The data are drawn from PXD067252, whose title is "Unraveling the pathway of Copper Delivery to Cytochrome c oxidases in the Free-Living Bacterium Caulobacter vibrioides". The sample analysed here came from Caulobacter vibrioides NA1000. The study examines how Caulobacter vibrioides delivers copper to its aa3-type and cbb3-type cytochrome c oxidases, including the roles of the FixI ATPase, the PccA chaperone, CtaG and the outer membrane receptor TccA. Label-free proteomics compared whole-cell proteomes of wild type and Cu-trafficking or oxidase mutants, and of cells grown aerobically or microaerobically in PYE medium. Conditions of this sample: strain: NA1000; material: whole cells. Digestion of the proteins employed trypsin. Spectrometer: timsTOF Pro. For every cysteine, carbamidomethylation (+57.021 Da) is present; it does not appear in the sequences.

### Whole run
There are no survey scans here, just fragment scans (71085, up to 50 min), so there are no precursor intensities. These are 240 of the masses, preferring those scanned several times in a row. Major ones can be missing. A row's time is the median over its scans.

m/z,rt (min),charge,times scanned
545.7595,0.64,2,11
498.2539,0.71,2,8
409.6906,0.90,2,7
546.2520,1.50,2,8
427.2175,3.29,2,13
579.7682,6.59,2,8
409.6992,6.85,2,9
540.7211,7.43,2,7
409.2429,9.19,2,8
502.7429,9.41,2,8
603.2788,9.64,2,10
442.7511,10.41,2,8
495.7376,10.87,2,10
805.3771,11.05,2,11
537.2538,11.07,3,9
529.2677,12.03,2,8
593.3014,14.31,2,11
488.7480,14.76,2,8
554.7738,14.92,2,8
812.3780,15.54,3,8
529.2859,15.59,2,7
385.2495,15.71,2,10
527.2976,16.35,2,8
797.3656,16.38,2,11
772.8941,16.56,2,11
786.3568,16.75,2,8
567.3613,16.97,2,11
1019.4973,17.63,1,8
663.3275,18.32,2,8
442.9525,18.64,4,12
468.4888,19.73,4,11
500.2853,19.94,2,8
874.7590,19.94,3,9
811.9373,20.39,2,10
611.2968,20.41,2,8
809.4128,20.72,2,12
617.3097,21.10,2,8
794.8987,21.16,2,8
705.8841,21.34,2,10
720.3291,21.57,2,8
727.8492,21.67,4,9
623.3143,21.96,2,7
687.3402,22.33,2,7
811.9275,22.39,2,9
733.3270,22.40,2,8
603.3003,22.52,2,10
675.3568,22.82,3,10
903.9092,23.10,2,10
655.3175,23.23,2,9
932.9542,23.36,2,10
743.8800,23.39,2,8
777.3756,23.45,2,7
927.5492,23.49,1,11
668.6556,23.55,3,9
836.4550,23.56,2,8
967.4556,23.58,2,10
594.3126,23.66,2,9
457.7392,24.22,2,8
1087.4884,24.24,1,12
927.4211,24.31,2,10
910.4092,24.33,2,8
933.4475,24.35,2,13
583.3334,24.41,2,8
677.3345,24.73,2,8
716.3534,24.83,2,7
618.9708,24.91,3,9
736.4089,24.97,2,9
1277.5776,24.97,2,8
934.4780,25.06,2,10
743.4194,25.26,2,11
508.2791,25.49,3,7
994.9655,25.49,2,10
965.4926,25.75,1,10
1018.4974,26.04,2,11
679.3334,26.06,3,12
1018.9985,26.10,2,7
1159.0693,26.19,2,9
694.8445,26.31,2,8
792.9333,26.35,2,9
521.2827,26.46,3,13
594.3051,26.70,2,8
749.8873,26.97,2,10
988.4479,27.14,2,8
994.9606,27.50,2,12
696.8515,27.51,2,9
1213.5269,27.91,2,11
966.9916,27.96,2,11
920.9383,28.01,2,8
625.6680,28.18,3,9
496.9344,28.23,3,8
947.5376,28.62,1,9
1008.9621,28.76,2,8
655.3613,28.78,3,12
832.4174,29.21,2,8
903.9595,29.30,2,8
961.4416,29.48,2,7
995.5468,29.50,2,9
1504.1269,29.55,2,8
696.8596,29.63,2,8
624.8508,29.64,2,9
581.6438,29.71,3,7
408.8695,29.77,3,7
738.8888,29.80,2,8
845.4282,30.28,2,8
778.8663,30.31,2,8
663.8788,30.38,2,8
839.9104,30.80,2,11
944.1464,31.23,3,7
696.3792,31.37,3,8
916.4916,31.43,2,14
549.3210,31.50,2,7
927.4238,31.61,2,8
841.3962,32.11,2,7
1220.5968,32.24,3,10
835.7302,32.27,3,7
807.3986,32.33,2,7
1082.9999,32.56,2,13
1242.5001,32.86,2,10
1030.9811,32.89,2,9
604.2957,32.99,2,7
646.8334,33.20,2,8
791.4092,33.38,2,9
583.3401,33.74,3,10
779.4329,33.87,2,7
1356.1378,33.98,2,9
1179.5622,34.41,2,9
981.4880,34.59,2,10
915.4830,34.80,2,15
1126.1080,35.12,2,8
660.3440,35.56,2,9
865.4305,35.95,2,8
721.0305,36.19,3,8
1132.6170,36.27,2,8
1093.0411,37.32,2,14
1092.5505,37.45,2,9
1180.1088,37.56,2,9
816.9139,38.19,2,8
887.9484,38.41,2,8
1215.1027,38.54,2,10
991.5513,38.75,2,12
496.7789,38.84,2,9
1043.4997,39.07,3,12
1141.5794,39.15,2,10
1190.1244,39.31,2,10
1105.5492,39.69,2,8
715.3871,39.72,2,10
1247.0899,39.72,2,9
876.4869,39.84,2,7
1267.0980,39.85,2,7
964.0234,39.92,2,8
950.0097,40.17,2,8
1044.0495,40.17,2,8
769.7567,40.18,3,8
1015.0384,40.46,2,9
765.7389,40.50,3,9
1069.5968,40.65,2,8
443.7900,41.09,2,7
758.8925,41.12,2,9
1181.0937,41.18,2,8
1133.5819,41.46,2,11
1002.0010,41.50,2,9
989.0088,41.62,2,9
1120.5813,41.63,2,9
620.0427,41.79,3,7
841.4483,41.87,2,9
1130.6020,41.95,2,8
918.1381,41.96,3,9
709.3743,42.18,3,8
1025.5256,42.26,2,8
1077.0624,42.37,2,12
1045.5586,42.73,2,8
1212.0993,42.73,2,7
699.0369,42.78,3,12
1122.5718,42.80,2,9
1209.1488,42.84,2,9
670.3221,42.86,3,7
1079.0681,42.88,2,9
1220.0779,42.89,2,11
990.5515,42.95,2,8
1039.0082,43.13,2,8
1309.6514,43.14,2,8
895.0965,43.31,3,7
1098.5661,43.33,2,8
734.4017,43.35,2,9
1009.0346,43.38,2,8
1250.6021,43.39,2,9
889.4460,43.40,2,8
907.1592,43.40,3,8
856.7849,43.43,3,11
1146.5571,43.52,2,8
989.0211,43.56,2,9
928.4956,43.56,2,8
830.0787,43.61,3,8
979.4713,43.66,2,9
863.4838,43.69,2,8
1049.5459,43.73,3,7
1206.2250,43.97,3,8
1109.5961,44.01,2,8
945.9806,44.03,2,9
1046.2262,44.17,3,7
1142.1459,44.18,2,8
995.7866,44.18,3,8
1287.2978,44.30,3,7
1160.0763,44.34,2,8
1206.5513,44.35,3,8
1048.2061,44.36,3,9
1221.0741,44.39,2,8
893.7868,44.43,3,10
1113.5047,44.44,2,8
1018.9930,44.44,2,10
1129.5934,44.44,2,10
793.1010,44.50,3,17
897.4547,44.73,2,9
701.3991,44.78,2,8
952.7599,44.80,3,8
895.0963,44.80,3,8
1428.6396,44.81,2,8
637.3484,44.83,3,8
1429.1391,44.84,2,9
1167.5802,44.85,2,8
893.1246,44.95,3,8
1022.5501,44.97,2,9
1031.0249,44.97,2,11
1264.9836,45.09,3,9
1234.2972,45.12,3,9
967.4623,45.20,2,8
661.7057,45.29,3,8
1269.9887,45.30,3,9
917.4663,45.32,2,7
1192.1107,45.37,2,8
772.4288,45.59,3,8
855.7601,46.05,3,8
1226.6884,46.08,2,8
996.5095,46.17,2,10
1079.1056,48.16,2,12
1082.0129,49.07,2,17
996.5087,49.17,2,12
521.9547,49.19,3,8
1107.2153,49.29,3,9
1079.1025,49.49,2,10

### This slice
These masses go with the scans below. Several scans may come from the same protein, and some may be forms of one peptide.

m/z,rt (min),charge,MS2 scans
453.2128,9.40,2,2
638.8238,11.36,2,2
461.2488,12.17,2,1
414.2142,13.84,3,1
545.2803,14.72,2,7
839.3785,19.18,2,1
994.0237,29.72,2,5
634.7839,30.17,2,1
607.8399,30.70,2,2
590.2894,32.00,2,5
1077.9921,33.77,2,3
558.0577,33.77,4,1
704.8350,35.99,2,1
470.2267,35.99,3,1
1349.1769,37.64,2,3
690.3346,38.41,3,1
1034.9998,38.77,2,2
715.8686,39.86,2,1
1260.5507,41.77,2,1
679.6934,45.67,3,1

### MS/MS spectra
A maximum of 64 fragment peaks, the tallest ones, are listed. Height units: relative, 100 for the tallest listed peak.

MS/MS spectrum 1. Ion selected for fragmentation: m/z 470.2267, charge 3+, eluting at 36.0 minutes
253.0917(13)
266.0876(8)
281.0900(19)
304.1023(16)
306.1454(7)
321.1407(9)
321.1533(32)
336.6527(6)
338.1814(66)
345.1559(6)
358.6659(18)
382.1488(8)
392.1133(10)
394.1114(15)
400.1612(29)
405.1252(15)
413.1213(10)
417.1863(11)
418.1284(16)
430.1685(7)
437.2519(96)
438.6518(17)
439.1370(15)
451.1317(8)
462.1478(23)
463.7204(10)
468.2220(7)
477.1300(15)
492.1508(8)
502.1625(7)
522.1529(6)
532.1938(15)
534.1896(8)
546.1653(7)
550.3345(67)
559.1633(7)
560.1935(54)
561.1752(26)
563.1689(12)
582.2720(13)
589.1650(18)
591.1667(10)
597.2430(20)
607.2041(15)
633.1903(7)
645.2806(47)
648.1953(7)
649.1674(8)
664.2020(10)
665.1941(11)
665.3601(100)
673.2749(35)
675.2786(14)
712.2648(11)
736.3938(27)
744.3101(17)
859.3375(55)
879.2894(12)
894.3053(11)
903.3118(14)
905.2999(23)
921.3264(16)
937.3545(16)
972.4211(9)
Sequences that fit:
* FDHCLADLVYR [0.99]
Peak labels: internal-DH (253.0917) | y(2)-17 (321.1533) | y(2) (338.1814) | internal-CLA (345.1559) | b(3)-18 (382.1488) | b(3) (400.1612) | internal-DHC (413.1213) | b(7)^2+ (430.1685) | y(3) (437.2519) | a(4) (532.1938) | y(4) (550.3345) | b(4) (560.1935) | a(5) (645.2806) | y(5) (665.3601) | b(5) (673.2749) | y(6) (736.3938) | b(6) (744.3101) | b(7) (859.3375) | b(8) (972.4211)

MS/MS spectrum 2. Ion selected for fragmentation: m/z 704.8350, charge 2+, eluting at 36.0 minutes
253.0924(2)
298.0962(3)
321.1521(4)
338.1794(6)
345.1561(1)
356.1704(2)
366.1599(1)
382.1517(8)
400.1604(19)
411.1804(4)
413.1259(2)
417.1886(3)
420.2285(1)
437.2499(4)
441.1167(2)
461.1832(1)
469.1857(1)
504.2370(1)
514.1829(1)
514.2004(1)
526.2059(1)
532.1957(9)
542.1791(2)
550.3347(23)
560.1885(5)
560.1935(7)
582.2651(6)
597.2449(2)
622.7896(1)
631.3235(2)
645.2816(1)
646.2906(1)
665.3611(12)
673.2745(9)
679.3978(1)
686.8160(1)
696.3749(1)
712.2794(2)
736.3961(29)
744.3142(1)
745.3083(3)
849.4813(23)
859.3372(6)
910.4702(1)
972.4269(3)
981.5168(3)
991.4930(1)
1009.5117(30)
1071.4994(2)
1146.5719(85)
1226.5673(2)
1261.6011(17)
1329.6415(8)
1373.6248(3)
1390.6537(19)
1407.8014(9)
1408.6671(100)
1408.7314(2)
Same neutral mass as scan 1, in a different charge state and at about the same time. The peaks in common include that scan's b(6), b(7), b(8), y(2), y(3), y(4), y(5) and y(6).
Sequences that fit:
* FDHCLADLVYR [0.99]
Peak labels: internal-DH (253.0924) | internal-HC (298.0962) | y(2)-17 (321.1521) | y(2) (338.1794) | internal-CLA (345.1561) | b(3)-18 (382.1517) | b(3) (400.1604) | internal-HCL (411.1804) | internal-DHC (413.1259) | y(3)-17 (420.2285) | y(3) (437.2499) | internal-DHCL (526.2059) | a(4) (532.1957) | b(4)-18 (542.1791) | y(4) (550.3347) | b(4) (560.1935) | y(10)-17^2+ (622.7896) | a(5) (645.2816) | y(5) (665.3611) | b(5) (673.2745) | y(6) (736.3961) | b(6) (744.3142) | y(7) (849.4813) | b(7) (859.3372) | b(8) (972.4269) | y(8)-18 (991.4930) | y(8) (1009.5117) | b(9) (1071.4994) | y(9) (1146.5719) | y(10) (1261.6011) | parent (1408.6671)

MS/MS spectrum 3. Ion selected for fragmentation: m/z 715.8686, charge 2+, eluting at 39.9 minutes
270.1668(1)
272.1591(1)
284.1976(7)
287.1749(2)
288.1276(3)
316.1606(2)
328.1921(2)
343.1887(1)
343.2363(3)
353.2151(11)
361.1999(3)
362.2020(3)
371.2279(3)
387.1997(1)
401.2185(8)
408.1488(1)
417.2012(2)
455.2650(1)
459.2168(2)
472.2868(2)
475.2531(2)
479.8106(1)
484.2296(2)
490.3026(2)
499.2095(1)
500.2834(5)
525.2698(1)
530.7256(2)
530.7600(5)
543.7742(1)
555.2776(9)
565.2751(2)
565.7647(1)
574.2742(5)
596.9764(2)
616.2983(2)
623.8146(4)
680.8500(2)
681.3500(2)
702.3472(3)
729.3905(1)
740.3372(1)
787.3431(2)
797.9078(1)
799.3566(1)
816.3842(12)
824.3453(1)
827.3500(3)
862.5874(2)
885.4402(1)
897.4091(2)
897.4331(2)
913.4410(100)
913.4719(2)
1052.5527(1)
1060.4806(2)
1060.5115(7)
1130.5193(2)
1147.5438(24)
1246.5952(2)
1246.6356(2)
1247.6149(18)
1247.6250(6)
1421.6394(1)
Sequences that fit:
* AIVSFPNFGHWR [0.99]
Peak labels: b(3) (284.1976) | y(2)-18 (343.1887) | a(4) (343.2363) | b(4)-18 (353.2151) | y(2) (361.1999) | b(4) (371.2279) | b(5)-18 (500.2834) | y(8)^2+ (530.7600) | y(4) (555.2776) | y(9)-18^2+ (565.2751) | y(9)-17^2+ (565.7647) | y(9)^2+ (574.2742) | y(10)^2+ (623.8146) | y(5) (702.3472) | b(7) (729.3905) | y(6)-17 (799.3566) | y(6) (816.3842) | y(7) (913.4410) | y(8) (1060.5115) | y(9)-17 (1130.5193) | y(9) (1147.5438) | y(10) (1246.5952)

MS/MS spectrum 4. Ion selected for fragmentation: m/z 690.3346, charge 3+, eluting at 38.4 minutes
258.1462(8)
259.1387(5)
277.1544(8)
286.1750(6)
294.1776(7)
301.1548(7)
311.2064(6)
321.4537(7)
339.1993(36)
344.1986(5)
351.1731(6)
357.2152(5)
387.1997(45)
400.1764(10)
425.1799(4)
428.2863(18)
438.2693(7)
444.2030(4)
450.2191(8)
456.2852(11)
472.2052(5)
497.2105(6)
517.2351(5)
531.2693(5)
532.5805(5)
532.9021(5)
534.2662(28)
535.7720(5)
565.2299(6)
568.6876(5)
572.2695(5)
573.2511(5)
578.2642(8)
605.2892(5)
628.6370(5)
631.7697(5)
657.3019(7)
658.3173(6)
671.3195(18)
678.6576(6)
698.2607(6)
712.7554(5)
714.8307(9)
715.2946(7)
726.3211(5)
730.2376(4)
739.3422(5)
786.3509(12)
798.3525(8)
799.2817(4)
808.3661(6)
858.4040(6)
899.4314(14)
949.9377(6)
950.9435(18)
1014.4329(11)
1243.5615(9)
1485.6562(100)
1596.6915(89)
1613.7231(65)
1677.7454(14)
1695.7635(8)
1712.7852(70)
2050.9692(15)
Sequences that fit:
* GLSVVQGDADLDLDHFPDR [0.99]
Peak labels: b(3) (258.1462) | internal-SVV (286.1750) | b(4)-18 (339.1993) | b(4) (357.2152) | y(3) (387.1997) | a(5) (428.2863) | b(5)-18 (438.2693) | y(7)^2+ (450.2191) | b(5) (456.2852) | internal-DHFP (497.2105) | y(4)-17 (517.2351) | y(4) (534.2662) | y(11)^2+ (657.3019) | y(5) (671.3195) | y(12)^2+ (714.8307) | y(6) (786.3509) | y(14)-18^2+ (798.3525) | y(7) (899.4314) | y(17)^2+ (949.9377) | y(13) (1485.6562) | y(14)-17 (1596.6915) | y(14) (1613.7231) | y(15)-17 (1695.7635) | y(15) (1712.7852)

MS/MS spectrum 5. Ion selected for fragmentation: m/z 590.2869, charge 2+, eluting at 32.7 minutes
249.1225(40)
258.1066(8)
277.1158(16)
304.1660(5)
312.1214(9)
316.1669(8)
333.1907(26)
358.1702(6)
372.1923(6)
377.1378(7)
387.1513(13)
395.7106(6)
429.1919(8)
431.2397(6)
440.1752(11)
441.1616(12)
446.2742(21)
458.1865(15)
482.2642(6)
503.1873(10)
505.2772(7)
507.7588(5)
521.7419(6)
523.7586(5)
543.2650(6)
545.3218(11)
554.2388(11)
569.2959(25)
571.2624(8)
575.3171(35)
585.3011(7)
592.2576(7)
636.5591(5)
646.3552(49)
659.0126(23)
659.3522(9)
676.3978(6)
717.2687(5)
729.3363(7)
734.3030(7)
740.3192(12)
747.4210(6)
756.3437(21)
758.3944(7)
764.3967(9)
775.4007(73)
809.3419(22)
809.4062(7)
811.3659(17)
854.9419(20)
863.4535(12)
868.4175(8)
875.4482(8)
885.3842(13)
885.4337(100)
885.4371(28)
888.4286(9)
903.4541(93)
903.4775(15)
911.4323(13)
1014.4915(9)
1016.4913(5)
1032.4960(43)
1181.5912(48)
Sequences that fit:
* FEQEAELWK [0.99]
Peak labels: a(2) (249.1225) | internal-EQ (258.1066) | b(2) (277.1158) | y(2)-17 (316.1669) | y(2) (333.1907) | internal-EQE (387.1513) | y(3) (446.2742) | internal-EQEA (458.1865) | y(4) (575.3171) | y(5) (646.3552) | b(6)-17 (717.2687) | b(6) (734.3030) | y(6) (775.4007) | y(7)-18 (885.4371) | y(7) (903.4541) | y(8)-18 (1014.4915) | y(8) (1032.4960)

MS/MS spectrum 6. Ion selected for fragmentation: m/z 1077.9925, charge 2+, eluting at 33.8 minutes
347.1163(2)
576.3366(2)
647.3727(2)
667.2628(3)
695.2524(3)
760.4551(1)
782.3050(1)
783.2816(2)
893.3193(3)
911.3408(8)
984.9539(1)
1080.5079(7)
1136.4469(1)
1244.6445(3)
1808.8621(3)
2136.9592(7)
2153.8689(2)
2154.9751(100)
Sequences that fit:
* WCQGYSEPGAGSDLASLQTK [0.90]
Peak labels: b(2) (347.1163) | y(5) (576.3366) | y(6) (647.3727) | a(5) (667.2628) | b(5) (695.2524) | y(7) (760.4551) | b(6) (782.3050) | b(7)-18 (893.3193) | b(7) (911.3408) | y(19)^2+ (984.9539) | b(10) (1136.4469) | y(13) (1244.6445) | y(18) (1808.8621) | parent (2154.9751)

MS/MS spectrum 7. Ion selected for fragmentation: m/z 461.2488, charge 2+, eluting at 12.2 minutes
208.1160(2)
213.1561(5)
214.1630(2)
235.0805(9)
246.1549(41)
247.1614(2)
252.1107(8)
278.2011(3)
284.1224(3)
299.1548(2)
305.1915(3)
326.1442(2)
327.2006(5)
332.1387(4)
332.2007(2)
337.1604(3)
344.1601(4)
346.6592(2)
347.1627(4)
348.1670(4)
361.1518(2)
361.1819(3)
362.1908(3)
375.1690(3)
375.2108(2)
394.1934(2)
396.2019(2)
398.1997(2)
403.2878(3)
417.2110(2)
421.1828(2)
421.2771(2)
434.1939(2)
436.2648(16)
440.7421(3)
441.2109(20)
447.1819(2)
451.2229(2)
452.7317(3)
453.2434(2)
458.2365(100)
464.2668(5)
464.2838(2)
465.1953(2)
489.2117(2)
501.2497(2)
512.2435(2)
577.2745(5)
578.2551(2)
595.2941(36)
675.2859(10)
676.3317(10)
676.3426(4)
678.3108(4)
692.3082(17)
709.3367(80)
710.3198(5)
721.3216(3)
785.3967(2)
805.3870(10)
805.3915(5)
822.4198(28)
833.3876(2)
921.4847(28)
Sequences that fit:
* VINHPDAR [0.99]
Peak labels: b(2) (213.1561) | y(2) (246.1549) | internal-NH (252.1107) | internal-PDA (284.1224) | b(3) (327.2006) | y(3)-17 (344.1601) | y(6)-17^2+ (346.6592) | y(3) (361.1819) | internal-HPDA (421.1828) | a(4) (436.2648) | y(4)-17 (441.2109) | parent-17^2+ (452.7317) | y(4) (458.2365) | b(4) (464.2668) | y(5)-18 (577.2745) | y(5) (595.2941) | b(6) (676.3426) | y(6)-17 (692.3082) | y(6) (709.3367) | y(7)-17 (805.3915) | y(7) (822.4198) | parent (921.4847)

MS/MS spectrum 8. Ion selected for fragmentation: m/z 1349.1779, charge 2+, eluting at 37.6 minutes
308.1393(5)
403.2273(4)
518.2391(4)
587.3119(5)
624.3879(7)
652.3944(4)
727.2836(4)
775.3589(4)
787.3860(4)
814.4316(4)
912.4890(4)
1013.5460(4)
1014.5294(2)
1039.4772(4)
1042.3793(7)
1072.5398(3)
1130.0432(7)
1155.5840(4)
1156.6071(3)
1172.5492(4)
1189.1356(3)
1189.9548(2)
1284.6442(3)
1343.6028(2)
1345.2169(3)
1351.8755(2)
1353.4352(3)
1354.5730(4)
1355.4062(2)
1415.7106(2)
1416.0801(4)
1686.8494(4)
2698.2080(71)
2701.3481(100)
Sequences that fit:
* LIGASAHYVTGDLDEGPIIEQDVER [0.90]
Peak labels: y(3) (403.2273) | y(6) (775.3589) | b(9) (912.4890) | b(10) (1013.5460) | y(10) (1155.5840) | y(11) (1284.6442)

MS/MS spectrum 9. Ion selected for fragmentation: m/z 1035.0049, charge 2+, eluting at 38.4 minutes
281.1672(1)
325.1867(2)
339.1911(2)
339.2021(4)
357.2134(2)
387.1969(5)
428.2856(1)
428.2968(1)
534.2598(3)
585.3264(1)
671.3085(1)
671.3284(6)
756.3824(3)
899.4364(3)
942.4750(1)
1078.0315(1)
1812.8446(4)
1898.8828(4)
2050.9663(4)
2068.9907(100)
Same neutral mass as scan 4, in a different charge state and at about the same time. The peaks in common include scan 4's b(4), y(3), y(4), y(5) and y(7).
Sequences that fit:
* GLSVVQGDADLDLDHFPDR [0.90]
Peak labels: b(4)-18 (339.2021) | b(4) (357.2134) | y(3) (387.1969) | y(4) (534.2598) | y(5) (671.3284) | b(8) (756.3824) | y(7) (899.4364) | y(17) (1898.8828) | parent (2068.9907)

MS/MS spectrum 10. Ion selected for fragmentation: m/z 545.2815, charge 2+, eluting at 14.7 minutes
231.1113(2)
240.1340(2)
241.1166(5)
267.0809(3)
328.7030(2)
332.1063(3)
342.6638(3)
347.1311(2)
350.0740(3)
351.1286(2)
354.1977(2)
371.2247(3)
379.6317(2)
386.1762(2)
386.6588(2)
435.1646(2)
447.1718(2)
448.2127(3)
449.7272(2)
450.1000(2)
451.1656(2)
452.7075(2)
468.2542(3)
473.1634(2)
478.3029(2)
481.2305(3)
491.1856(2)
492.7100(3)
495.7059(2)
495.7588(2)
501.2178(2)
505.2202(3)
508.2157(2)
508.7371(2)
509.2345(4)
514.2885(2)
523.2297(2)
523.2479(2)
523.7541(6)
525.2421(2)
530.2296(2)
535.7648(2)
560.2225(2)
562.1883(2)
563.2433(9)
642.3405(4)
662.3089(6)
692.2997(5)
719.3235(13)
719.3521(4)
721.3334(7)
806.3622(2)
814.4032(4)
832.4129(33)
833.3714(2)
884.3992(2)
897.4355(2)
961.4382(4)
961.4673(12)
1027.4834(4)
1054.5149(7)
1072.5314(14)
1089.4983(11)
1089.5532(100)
Sequences that fit:
* KELGVDSEGR [0.99]
Peak labels: b(2)-18 (240.1340) | b(2)-17 (241.1166) | internal-DSE (332.1063) | b(3)-17 (354.1977) | b(3) (371.2247) | y(4) (448.2127) | y(9)^2+ (481.2305) | y(5) (563.2433) | b(6) (642.3405) | y(6) (662.3089) | y(7) (719.3235) | y(8)-18 (814.4032) | y(8) (832.4129) | b(9)-18 (897.4355) | y(9) (961.4673) | parent (1089.5532)

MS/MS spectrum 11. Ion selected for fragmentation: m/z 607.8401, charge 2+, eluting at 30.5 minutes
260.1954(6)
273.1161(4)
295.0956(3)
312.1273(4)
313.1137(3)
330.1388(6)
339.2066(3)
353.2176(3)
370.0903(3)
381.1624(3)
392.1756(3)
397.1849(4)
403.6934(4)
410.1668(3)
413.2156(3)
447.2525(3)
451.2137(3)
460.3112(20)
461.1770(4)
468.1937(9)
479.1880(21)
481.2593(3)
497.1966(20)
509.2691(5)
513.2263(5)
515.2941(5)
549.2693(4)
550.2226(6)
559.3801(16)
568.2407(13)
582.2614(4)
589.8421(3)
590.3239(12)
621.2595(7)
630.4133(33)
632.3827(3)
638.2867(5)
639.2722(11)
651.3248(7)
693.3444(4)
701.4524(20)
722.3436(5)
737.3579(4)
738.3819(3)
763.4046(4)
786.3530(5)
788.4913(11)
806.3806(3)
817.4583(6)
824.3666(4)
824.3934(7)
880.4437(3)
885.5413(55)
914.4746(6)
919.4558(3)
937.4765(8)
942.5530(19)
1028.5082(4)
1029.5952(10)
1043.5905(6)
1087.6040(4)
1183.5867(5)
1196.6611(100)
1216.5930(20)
Sequences that fit:
* QGSGPSAAVSIIK [0.99]
Peak labels: y(2) (260.1954) | b(3) (273.1161) | b(4)-18 (312.1273) | b(4)-17 (313.1137) | b(4) (330.1388) | b(5)-17 (410.1668) | y(4) (460.3112) | b(6)-17 (497.1966) | y(11)^2+ (515.2941) | y(5) (559.3801) | b(7)-17 (568.2407) | y(6) (630.4133) | b(8)-18 (638.2867) | b(8)-17 (639.2722) | y(7) (701.4524) | b(9)-18 (737.3579) | y(8) (788.4913) | b(10)-18 (824.3934) | y(9) (885.5413) | b(11)-18 (937.4765) | y(10) (942.5530) | y(11) (1029.5952)

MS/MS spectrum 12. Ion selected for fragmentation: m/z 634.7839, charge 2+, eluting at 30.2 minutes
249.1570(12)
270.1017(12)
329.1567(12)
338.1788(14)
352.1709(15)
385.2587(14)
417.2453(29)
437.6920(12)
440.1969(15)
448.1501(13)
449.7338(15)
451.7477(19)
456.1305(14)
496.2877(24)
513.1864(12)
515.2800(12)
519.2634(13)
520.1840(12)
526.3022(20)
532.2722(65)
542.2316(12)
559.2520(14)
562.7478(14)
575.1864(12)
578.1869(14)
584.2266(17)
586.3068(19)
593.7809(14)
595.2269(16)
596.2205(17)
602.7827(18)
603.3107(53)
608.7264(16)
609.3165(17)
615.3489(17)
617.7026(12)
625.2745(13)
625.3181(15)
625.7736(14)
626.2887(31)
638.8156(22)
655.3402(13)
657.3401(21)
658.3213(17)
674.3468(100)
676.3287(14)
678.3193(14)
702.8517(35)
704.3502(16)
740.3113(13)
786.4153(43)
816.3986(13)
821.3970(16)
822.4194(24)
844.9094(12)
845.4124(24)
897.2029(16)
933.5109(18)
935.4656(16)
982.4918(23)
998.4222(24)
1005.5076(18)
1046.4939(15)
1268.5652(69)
Sequences that fit:
* GM[Oxidation]ENFAADLER [0.99]
Peak labels: y(3) (417.2453) | b(4) (448.1501) | y(4) (532.2722) | b(5)-17 (578.1869) | parent-64^2+ (602.7827) | y(5) (603.3107) | parent-18^2+ (625.7736) | y(6) (674.3468) | y(8) (935.4656) | y(9)-18 (1046.4939) | parent (1268.5652)

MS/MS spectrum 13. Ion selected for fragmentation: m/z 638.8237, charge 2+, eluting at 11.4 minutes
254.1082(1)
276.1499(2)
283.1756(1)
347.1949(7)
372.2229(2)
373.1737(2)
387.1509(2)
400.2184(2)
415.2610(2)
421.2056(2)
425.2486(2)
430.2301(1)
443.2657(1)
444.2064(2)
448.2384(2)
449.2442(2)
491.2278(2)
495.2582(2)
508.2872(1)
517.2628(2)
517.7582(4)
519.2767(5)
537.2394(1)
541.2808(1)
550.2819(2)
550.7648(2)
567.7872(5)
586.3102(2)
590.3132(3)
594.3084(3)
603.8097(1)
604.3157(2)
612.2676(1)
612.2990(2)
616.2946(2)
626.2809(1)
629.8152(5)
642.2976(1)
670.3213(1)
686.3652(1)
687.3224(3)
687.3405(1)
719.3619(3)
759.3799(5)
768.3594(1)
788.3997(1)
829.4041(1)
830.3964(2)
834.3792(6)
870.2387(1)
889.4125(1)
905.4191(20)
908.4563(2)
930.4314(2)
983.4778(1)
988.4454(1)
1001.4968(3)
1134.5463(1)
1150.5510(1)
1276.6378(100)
Sequences that fit:
* AATKADEAATAEK [0.99]
Peak labels: y(2) (276.1499) | y(3) (347.1949) | b(4) (372.2229) | internal-EAAT (373.1737) | internal-ADEA (387.1509) | b(5)-18 (425.2486) | y(4)-18 (430.2301) | b(5) (443.2657) | y(9)-18^2+ (444.2064) | y(4) (448.2384) | y(10)^2+ (517.2628) | y(5) (519.2767) | y(11)^2+ (567.7872) | y(6) (590.3132) | y(12)-18^2+ (594.3084) | parent-18^2+ (629.8152) | b(7) (687.3224) | y(7) (719.3619) | b(9) (829.4041) | y(8) (834.3792) | y(9) (905.4191) | b(11)-18 (983.4778) | b(11) (1001.4968) | y(11) (1134.5463) | parent (1276.6378)

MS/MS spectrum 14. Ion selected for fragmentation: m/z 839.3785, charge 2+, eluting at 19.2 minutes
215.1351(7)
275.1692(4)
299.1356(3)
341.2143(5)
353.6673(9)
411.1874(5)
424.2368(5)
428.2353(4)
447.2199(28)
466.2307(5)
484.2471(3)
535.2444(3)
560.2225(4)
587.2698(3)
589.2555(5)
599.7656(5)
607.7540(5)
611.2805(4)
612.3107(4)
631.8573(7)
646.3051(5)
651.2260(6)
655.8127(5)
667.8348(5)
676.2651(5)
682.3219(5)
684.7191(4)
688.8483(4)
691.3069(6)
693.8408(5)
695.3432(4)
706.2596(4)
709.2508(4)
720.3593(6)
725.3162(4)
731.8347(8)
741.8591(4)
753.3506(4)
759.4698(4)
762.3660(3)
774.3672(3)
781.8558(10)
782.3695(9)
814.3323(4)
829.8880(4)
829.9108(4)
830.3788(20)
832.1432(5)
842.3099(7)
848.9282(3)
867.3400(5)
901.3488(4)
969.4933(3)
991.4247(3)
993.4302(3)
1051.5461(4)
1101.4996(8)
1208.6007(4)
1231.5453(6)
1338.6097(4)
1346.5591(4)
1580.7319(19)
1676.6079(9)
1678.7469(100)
Sequences that fit: no confident match

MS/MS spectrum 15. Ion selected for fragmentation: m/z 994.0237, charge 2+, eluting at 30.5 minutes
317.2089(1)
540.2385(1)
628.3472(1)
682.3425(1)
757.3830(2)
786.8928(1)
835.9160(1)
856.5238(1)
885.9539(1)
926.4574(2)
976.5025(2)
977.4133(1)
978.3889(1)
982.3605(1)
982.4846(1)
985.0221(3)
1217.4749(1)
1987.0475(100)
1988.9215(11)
Sequences that fit:
* AKGNSIEGGTSEVNLNVVAK [0.60]
Peak labels: b(7)-18 (682.3425) | b(8) (757.3830) | b(17)^2+ (835.9160) | y(8) (856.5238) | y(18)-17^2+ (885.9539) | parent-18^2+ (985.0221) | parent (1987.0475)

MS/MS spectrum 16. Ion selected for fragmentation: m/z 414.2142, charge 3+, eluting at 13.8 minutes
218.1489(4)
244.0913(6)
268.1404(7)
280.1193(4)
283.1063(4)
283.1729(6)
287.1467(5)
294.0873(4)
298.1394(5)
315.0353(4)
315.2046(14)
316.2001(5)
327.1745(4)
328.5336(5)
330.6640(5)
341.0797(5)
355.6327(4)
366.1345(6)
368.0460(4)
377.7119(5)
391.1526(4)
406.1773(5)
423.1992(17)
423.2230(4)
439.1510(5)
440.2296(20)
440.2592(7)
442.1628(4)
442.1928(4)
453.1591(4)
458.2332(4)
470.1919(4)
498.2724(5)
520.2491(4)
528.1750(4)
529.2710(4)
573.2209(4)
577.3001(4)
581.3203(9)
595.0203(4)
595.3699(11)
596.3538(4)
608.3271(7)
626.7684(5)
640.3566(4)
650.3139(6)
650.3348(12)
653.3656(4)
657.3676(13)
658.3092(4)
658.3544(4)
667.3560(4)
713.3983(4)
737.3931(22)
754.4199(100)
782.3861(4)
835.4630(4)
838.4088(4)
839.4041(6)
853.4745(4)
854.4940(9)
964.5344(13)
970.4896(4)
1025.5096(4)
Sequences that fit:
* SGDQVPARDPAK [0.99]
Peak labels: y(2) (218.1489) | y(3) (315.2046) | y(7)^2+ (377.7119) | b(5)-17 (470.1919) | y(11)^2+ (577.3001) | y(6) (657.3676) | y(7)-17 (737.3931) | y(7) (754.4199) | y(8) (853.4745)

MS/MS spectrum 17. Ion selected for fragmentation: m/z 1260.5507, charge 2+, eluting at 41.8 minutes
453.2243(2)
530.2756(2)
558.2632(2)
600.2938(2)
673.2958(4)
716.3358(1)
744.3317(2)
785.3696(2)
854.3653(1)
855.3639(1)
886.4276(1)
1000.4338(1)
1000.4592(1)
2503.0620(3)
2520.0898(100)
Sequences that fit:
* GCNILDAQQFDDQETGQFFMR [0.90]
Peak labels: y(3) (453.2243) | a(5) (530.2756) | b(5) (558.2632) | y(4) (600.2938) | b(6) (673.2958) | a(7) (716.3358) | b(7) (744.3317) | y(6) (785.3696) | b(8)-17 (855.3639) | y(7) (886.4276) | b(9) (1000.4592) | parent (2520.0898)

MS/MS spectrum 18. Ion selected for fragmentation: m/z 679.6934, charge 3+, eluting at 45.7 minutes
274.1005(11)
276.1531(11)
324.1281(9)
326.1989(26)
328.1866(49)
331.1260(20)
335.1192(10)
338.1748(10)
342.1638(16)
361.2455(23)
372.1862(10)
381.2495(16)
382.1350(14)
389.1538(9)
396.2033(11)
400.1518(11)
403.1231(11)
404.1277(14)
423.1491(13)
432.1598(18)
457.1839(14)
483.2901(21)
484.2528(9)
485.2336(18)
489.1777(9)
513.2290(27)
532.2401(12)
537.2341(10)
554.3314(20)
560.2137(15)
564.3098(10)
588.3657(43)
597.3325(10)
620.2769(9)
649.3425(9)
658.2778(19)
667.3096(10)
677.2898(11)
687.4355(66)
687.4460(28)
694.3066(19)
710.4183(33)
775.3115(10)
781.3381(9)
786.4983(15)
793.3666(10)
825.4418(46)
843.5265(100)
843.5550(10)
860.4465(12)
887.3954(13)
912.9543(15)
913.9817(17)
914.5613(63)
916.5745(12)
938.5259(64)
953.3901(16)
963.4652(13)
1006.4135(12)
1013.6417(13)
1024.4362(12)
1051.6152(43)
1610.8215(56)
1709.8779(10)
Sequences that fit:
* VLDVGCGEGVLLDLLAHEK [0.99]
Peak labels: y(2) (276.1531) | b(3) (328.1866) | y(4) (484.2528) | y(5) (597.3325) | y(6) (710.4183) | y(7) (825.4418) | b(9) (887.3954) | y(17)^2+ (912.9543) | y(8) (938.5259) | y(9) (1051.6152) | y(15) (1610.8215) | y(16) (1709.8779)
Probably mixed in: DGASSIYGSDAVAGVVNIITK (3+, m/z 679.69): b(4) (331.1260) | y(3) (361.2455) | y(5) (588.3657) | y(6) (687.4355) | b(7) (694.3066) | y(8) (843.5265) | y(9) (914.5613)

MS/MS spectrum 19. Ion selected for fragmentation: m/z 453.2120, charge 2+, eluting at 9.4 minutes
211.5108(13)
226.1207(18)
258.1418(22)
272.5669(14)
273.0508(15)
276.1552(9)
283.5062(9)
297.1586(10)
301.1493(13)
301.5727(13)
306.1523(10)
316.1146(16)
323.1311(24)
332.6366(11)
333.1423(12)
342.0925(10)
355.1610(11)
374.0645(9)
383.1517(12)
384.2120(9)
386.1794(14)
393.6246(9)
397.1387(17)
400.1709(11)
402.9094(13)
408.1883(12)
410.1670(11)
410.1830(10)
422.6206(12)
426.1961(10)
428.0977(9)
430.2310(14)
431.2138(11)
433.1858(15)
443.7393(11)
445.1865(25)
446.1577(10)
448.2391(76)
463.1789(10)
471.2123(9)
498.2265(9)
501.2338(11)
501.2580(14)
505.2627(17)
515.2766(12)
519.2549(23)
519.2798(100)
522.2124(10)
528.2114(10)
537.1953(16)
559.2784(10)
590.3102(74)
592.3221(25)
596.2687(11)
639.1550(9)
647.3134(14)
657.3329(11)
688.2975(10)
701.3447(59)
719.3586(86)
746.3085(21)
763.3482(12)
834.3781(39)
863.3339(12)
Compared with scan 13, this peptide measures about 371.22 Da lighter. The peaks in common include scan 13's y(2), y(4), y(5), y(6), y(7) and y(8).
Sequences that fit:
* ADEAATAEK [0.99]
Peak labels: y(2)-18 (258.1418) | y(2) (276.1552) | b(3) (316.1146) | y(4)-18 (430.2310) | y(4)-17 (431.2138) | y(4) (448.2391) | y(5)-18 (501.2580) | y(5) (519.2798) | y(6) (590.3102) | y(7)-18 (701.3447) | y(7) (719.3586) | y(8) (834.3781)

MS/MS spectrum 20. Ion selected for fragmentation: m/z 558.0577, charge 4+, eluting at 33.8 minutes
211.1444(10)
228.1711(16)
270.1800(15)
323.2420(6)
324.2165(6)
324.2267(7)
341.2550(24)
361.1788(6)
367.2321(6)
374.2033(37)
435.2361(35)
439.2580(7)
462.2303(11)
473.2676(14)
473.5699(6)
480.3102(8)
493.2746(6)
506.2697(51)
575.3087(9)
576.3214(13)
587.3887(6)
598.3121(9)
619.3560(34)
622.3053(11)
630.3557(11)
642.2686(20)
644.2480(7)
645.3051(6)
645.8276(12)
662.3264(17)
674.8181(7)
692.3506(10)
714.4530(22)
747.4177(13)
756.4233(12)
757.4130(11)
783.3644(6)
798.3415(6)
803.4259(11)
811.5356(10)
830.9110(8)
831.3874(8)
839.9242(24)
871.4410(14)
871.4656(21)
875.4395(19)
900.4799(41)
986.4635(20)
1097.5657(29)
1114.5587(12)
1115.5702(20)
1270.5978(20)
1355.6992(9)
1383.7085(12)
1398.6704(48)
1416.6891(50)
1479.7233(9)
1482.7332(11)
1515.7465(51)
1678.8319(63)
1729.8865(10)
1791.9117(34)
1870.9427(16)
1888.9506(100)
Sequences that fit:
* VKIPIYVQSSKDDHIAPYR [0.99]
Peak labels: b(2)-17 (211.1444) | b(2) (228.1711) | b(3)-18 (323.2420) | b(3)-17 (324.2267) | b(3) (341.2550) | y(3) (435.2361) | y(4) (506.2697) | b(15)^3+ (575.3087) | y(5) (619.3560) | b(6) (714.4530) | y(6) (756.4233) | y(14)-18^2+ (830.9110) | y(14)-17^2+ (831.3874) | y(14)^2+ (839.9242) | y(7) (871.4410) | y(8) (986.4635) | y(9) (1114.5587) | y(11)-18 (1270.5978) | y(12)-18 (1398.6704) | y(12) (1416.6891) | y(13) (1515.7465) | y(14) (1678.8319) | y(15) (1791.9117) | y(16)-18 (1870.9427) | y(16) (1888.9506)

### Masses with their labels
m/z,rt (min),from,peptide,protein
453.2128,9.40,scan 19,ADEAATAEK,Poly(3-hydroxyalkanoate) polymerase (A0A0H3C9D4)
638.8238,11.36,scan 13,AATKADEAATAEK,Poly(3-hydroxyalkanoate) polymerase (A0A0H3C9D4)
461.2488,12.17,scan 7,VINHPDAR,Poly(3-hydroxyalkanoate) polymerase (A0A0H3C9D4)
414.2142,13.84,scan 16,SGDQVPARDPAK,Poly(3-hydroxyalkanoate) polymerase (A0A0H3C9D4)
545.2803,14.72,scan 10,KELGVDSEGR,Acyl-CoA dehydrogenase (A0A0H3CB66)
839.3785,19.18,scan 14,unassigned,-
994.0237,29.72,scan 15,AKGNSIEGGTSEVNLNVVAK (uncertain),"Acyl-CoA dehydrogenase (A0A0H3CB66), if the peptide is right"
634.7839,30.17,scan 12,GM[Oxidation]ENFAADLER,Poly(3-hydroxyalkanoate) polymerase (A0A0H3C9D4)
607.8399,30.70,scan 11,QGSGPSAAVSIIK,Acyl-CoA dehydrogenase (A0A0H3CB66)
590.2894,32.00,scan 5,FEQEAELWK,purU
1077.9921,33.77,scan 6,WCQGYSEPGAGSDLASLQTK,Acyl-CoA dehydrogenase (A0A0H3CB66)
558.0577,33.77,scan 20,VKIPIYVQSSKDDHIAPYR,Poly(3-hydroxyalkanoate) polymerase (A0A0H3C9D4)
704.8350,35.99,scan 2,FDHCLADLVYR,purU
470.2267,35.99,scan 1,FDHCLADLVYR,purU
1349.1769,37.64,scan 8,LIGASAHYVTGDLDEGPIIEQDVER,purU
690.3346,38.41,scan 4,GLSVVQGDADLDLDHFPDR,Methyltransferase (A0A0H3C502)
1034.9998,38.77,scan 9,GLSVVQGDADLDLDHFPDR,Methyltransferase (A0A0H3C502)
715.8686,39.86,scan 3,AIVSFPNFGHWR,Methyltransferase (A0A0H3C502)
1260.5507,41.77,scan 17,GCNILDAQQFDDQETGQFFMR,purU
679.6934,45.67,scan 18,VLDVGCGEGVLLDLLAHEK,Methyltransferase (A0A0H3C502)

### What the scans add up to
- Scans 1, 2, 5, 8 and 17: 4 peptides of Formyltetrahydrofolate deformylase (purU, A0A0H3CE68). These scans cover residues 25-45, 91-101, 144-152 and 210-234 of its 280 residues.
- Scans 3, 4, 9 and 18: 3 peptides of Methyltransferase (CCNA_00558, A0A0H3C502). These scans cover residues 22-40, 61-79 and 110-121 of its 221 residues.
- Scans 6, 10 and 11: 3 peptides of Acyl-CoA dehydrogenase (CCNA_02128, A0A0H3CB66). These scans cover residues 133-152, 275-284 and 317-329 of its 401 residues. Scan 15 may belong here too.
- Scans 7, 12, 13, 16, 19 and 20: 6 peptides of Poly(3-hydroxyalkanoate) polymerase (CCNA_01444, A0A0H3C9D4). These scans cover residues 14-26, 265-275, 550-568, 594-601 and 641-652 of its 672 residues.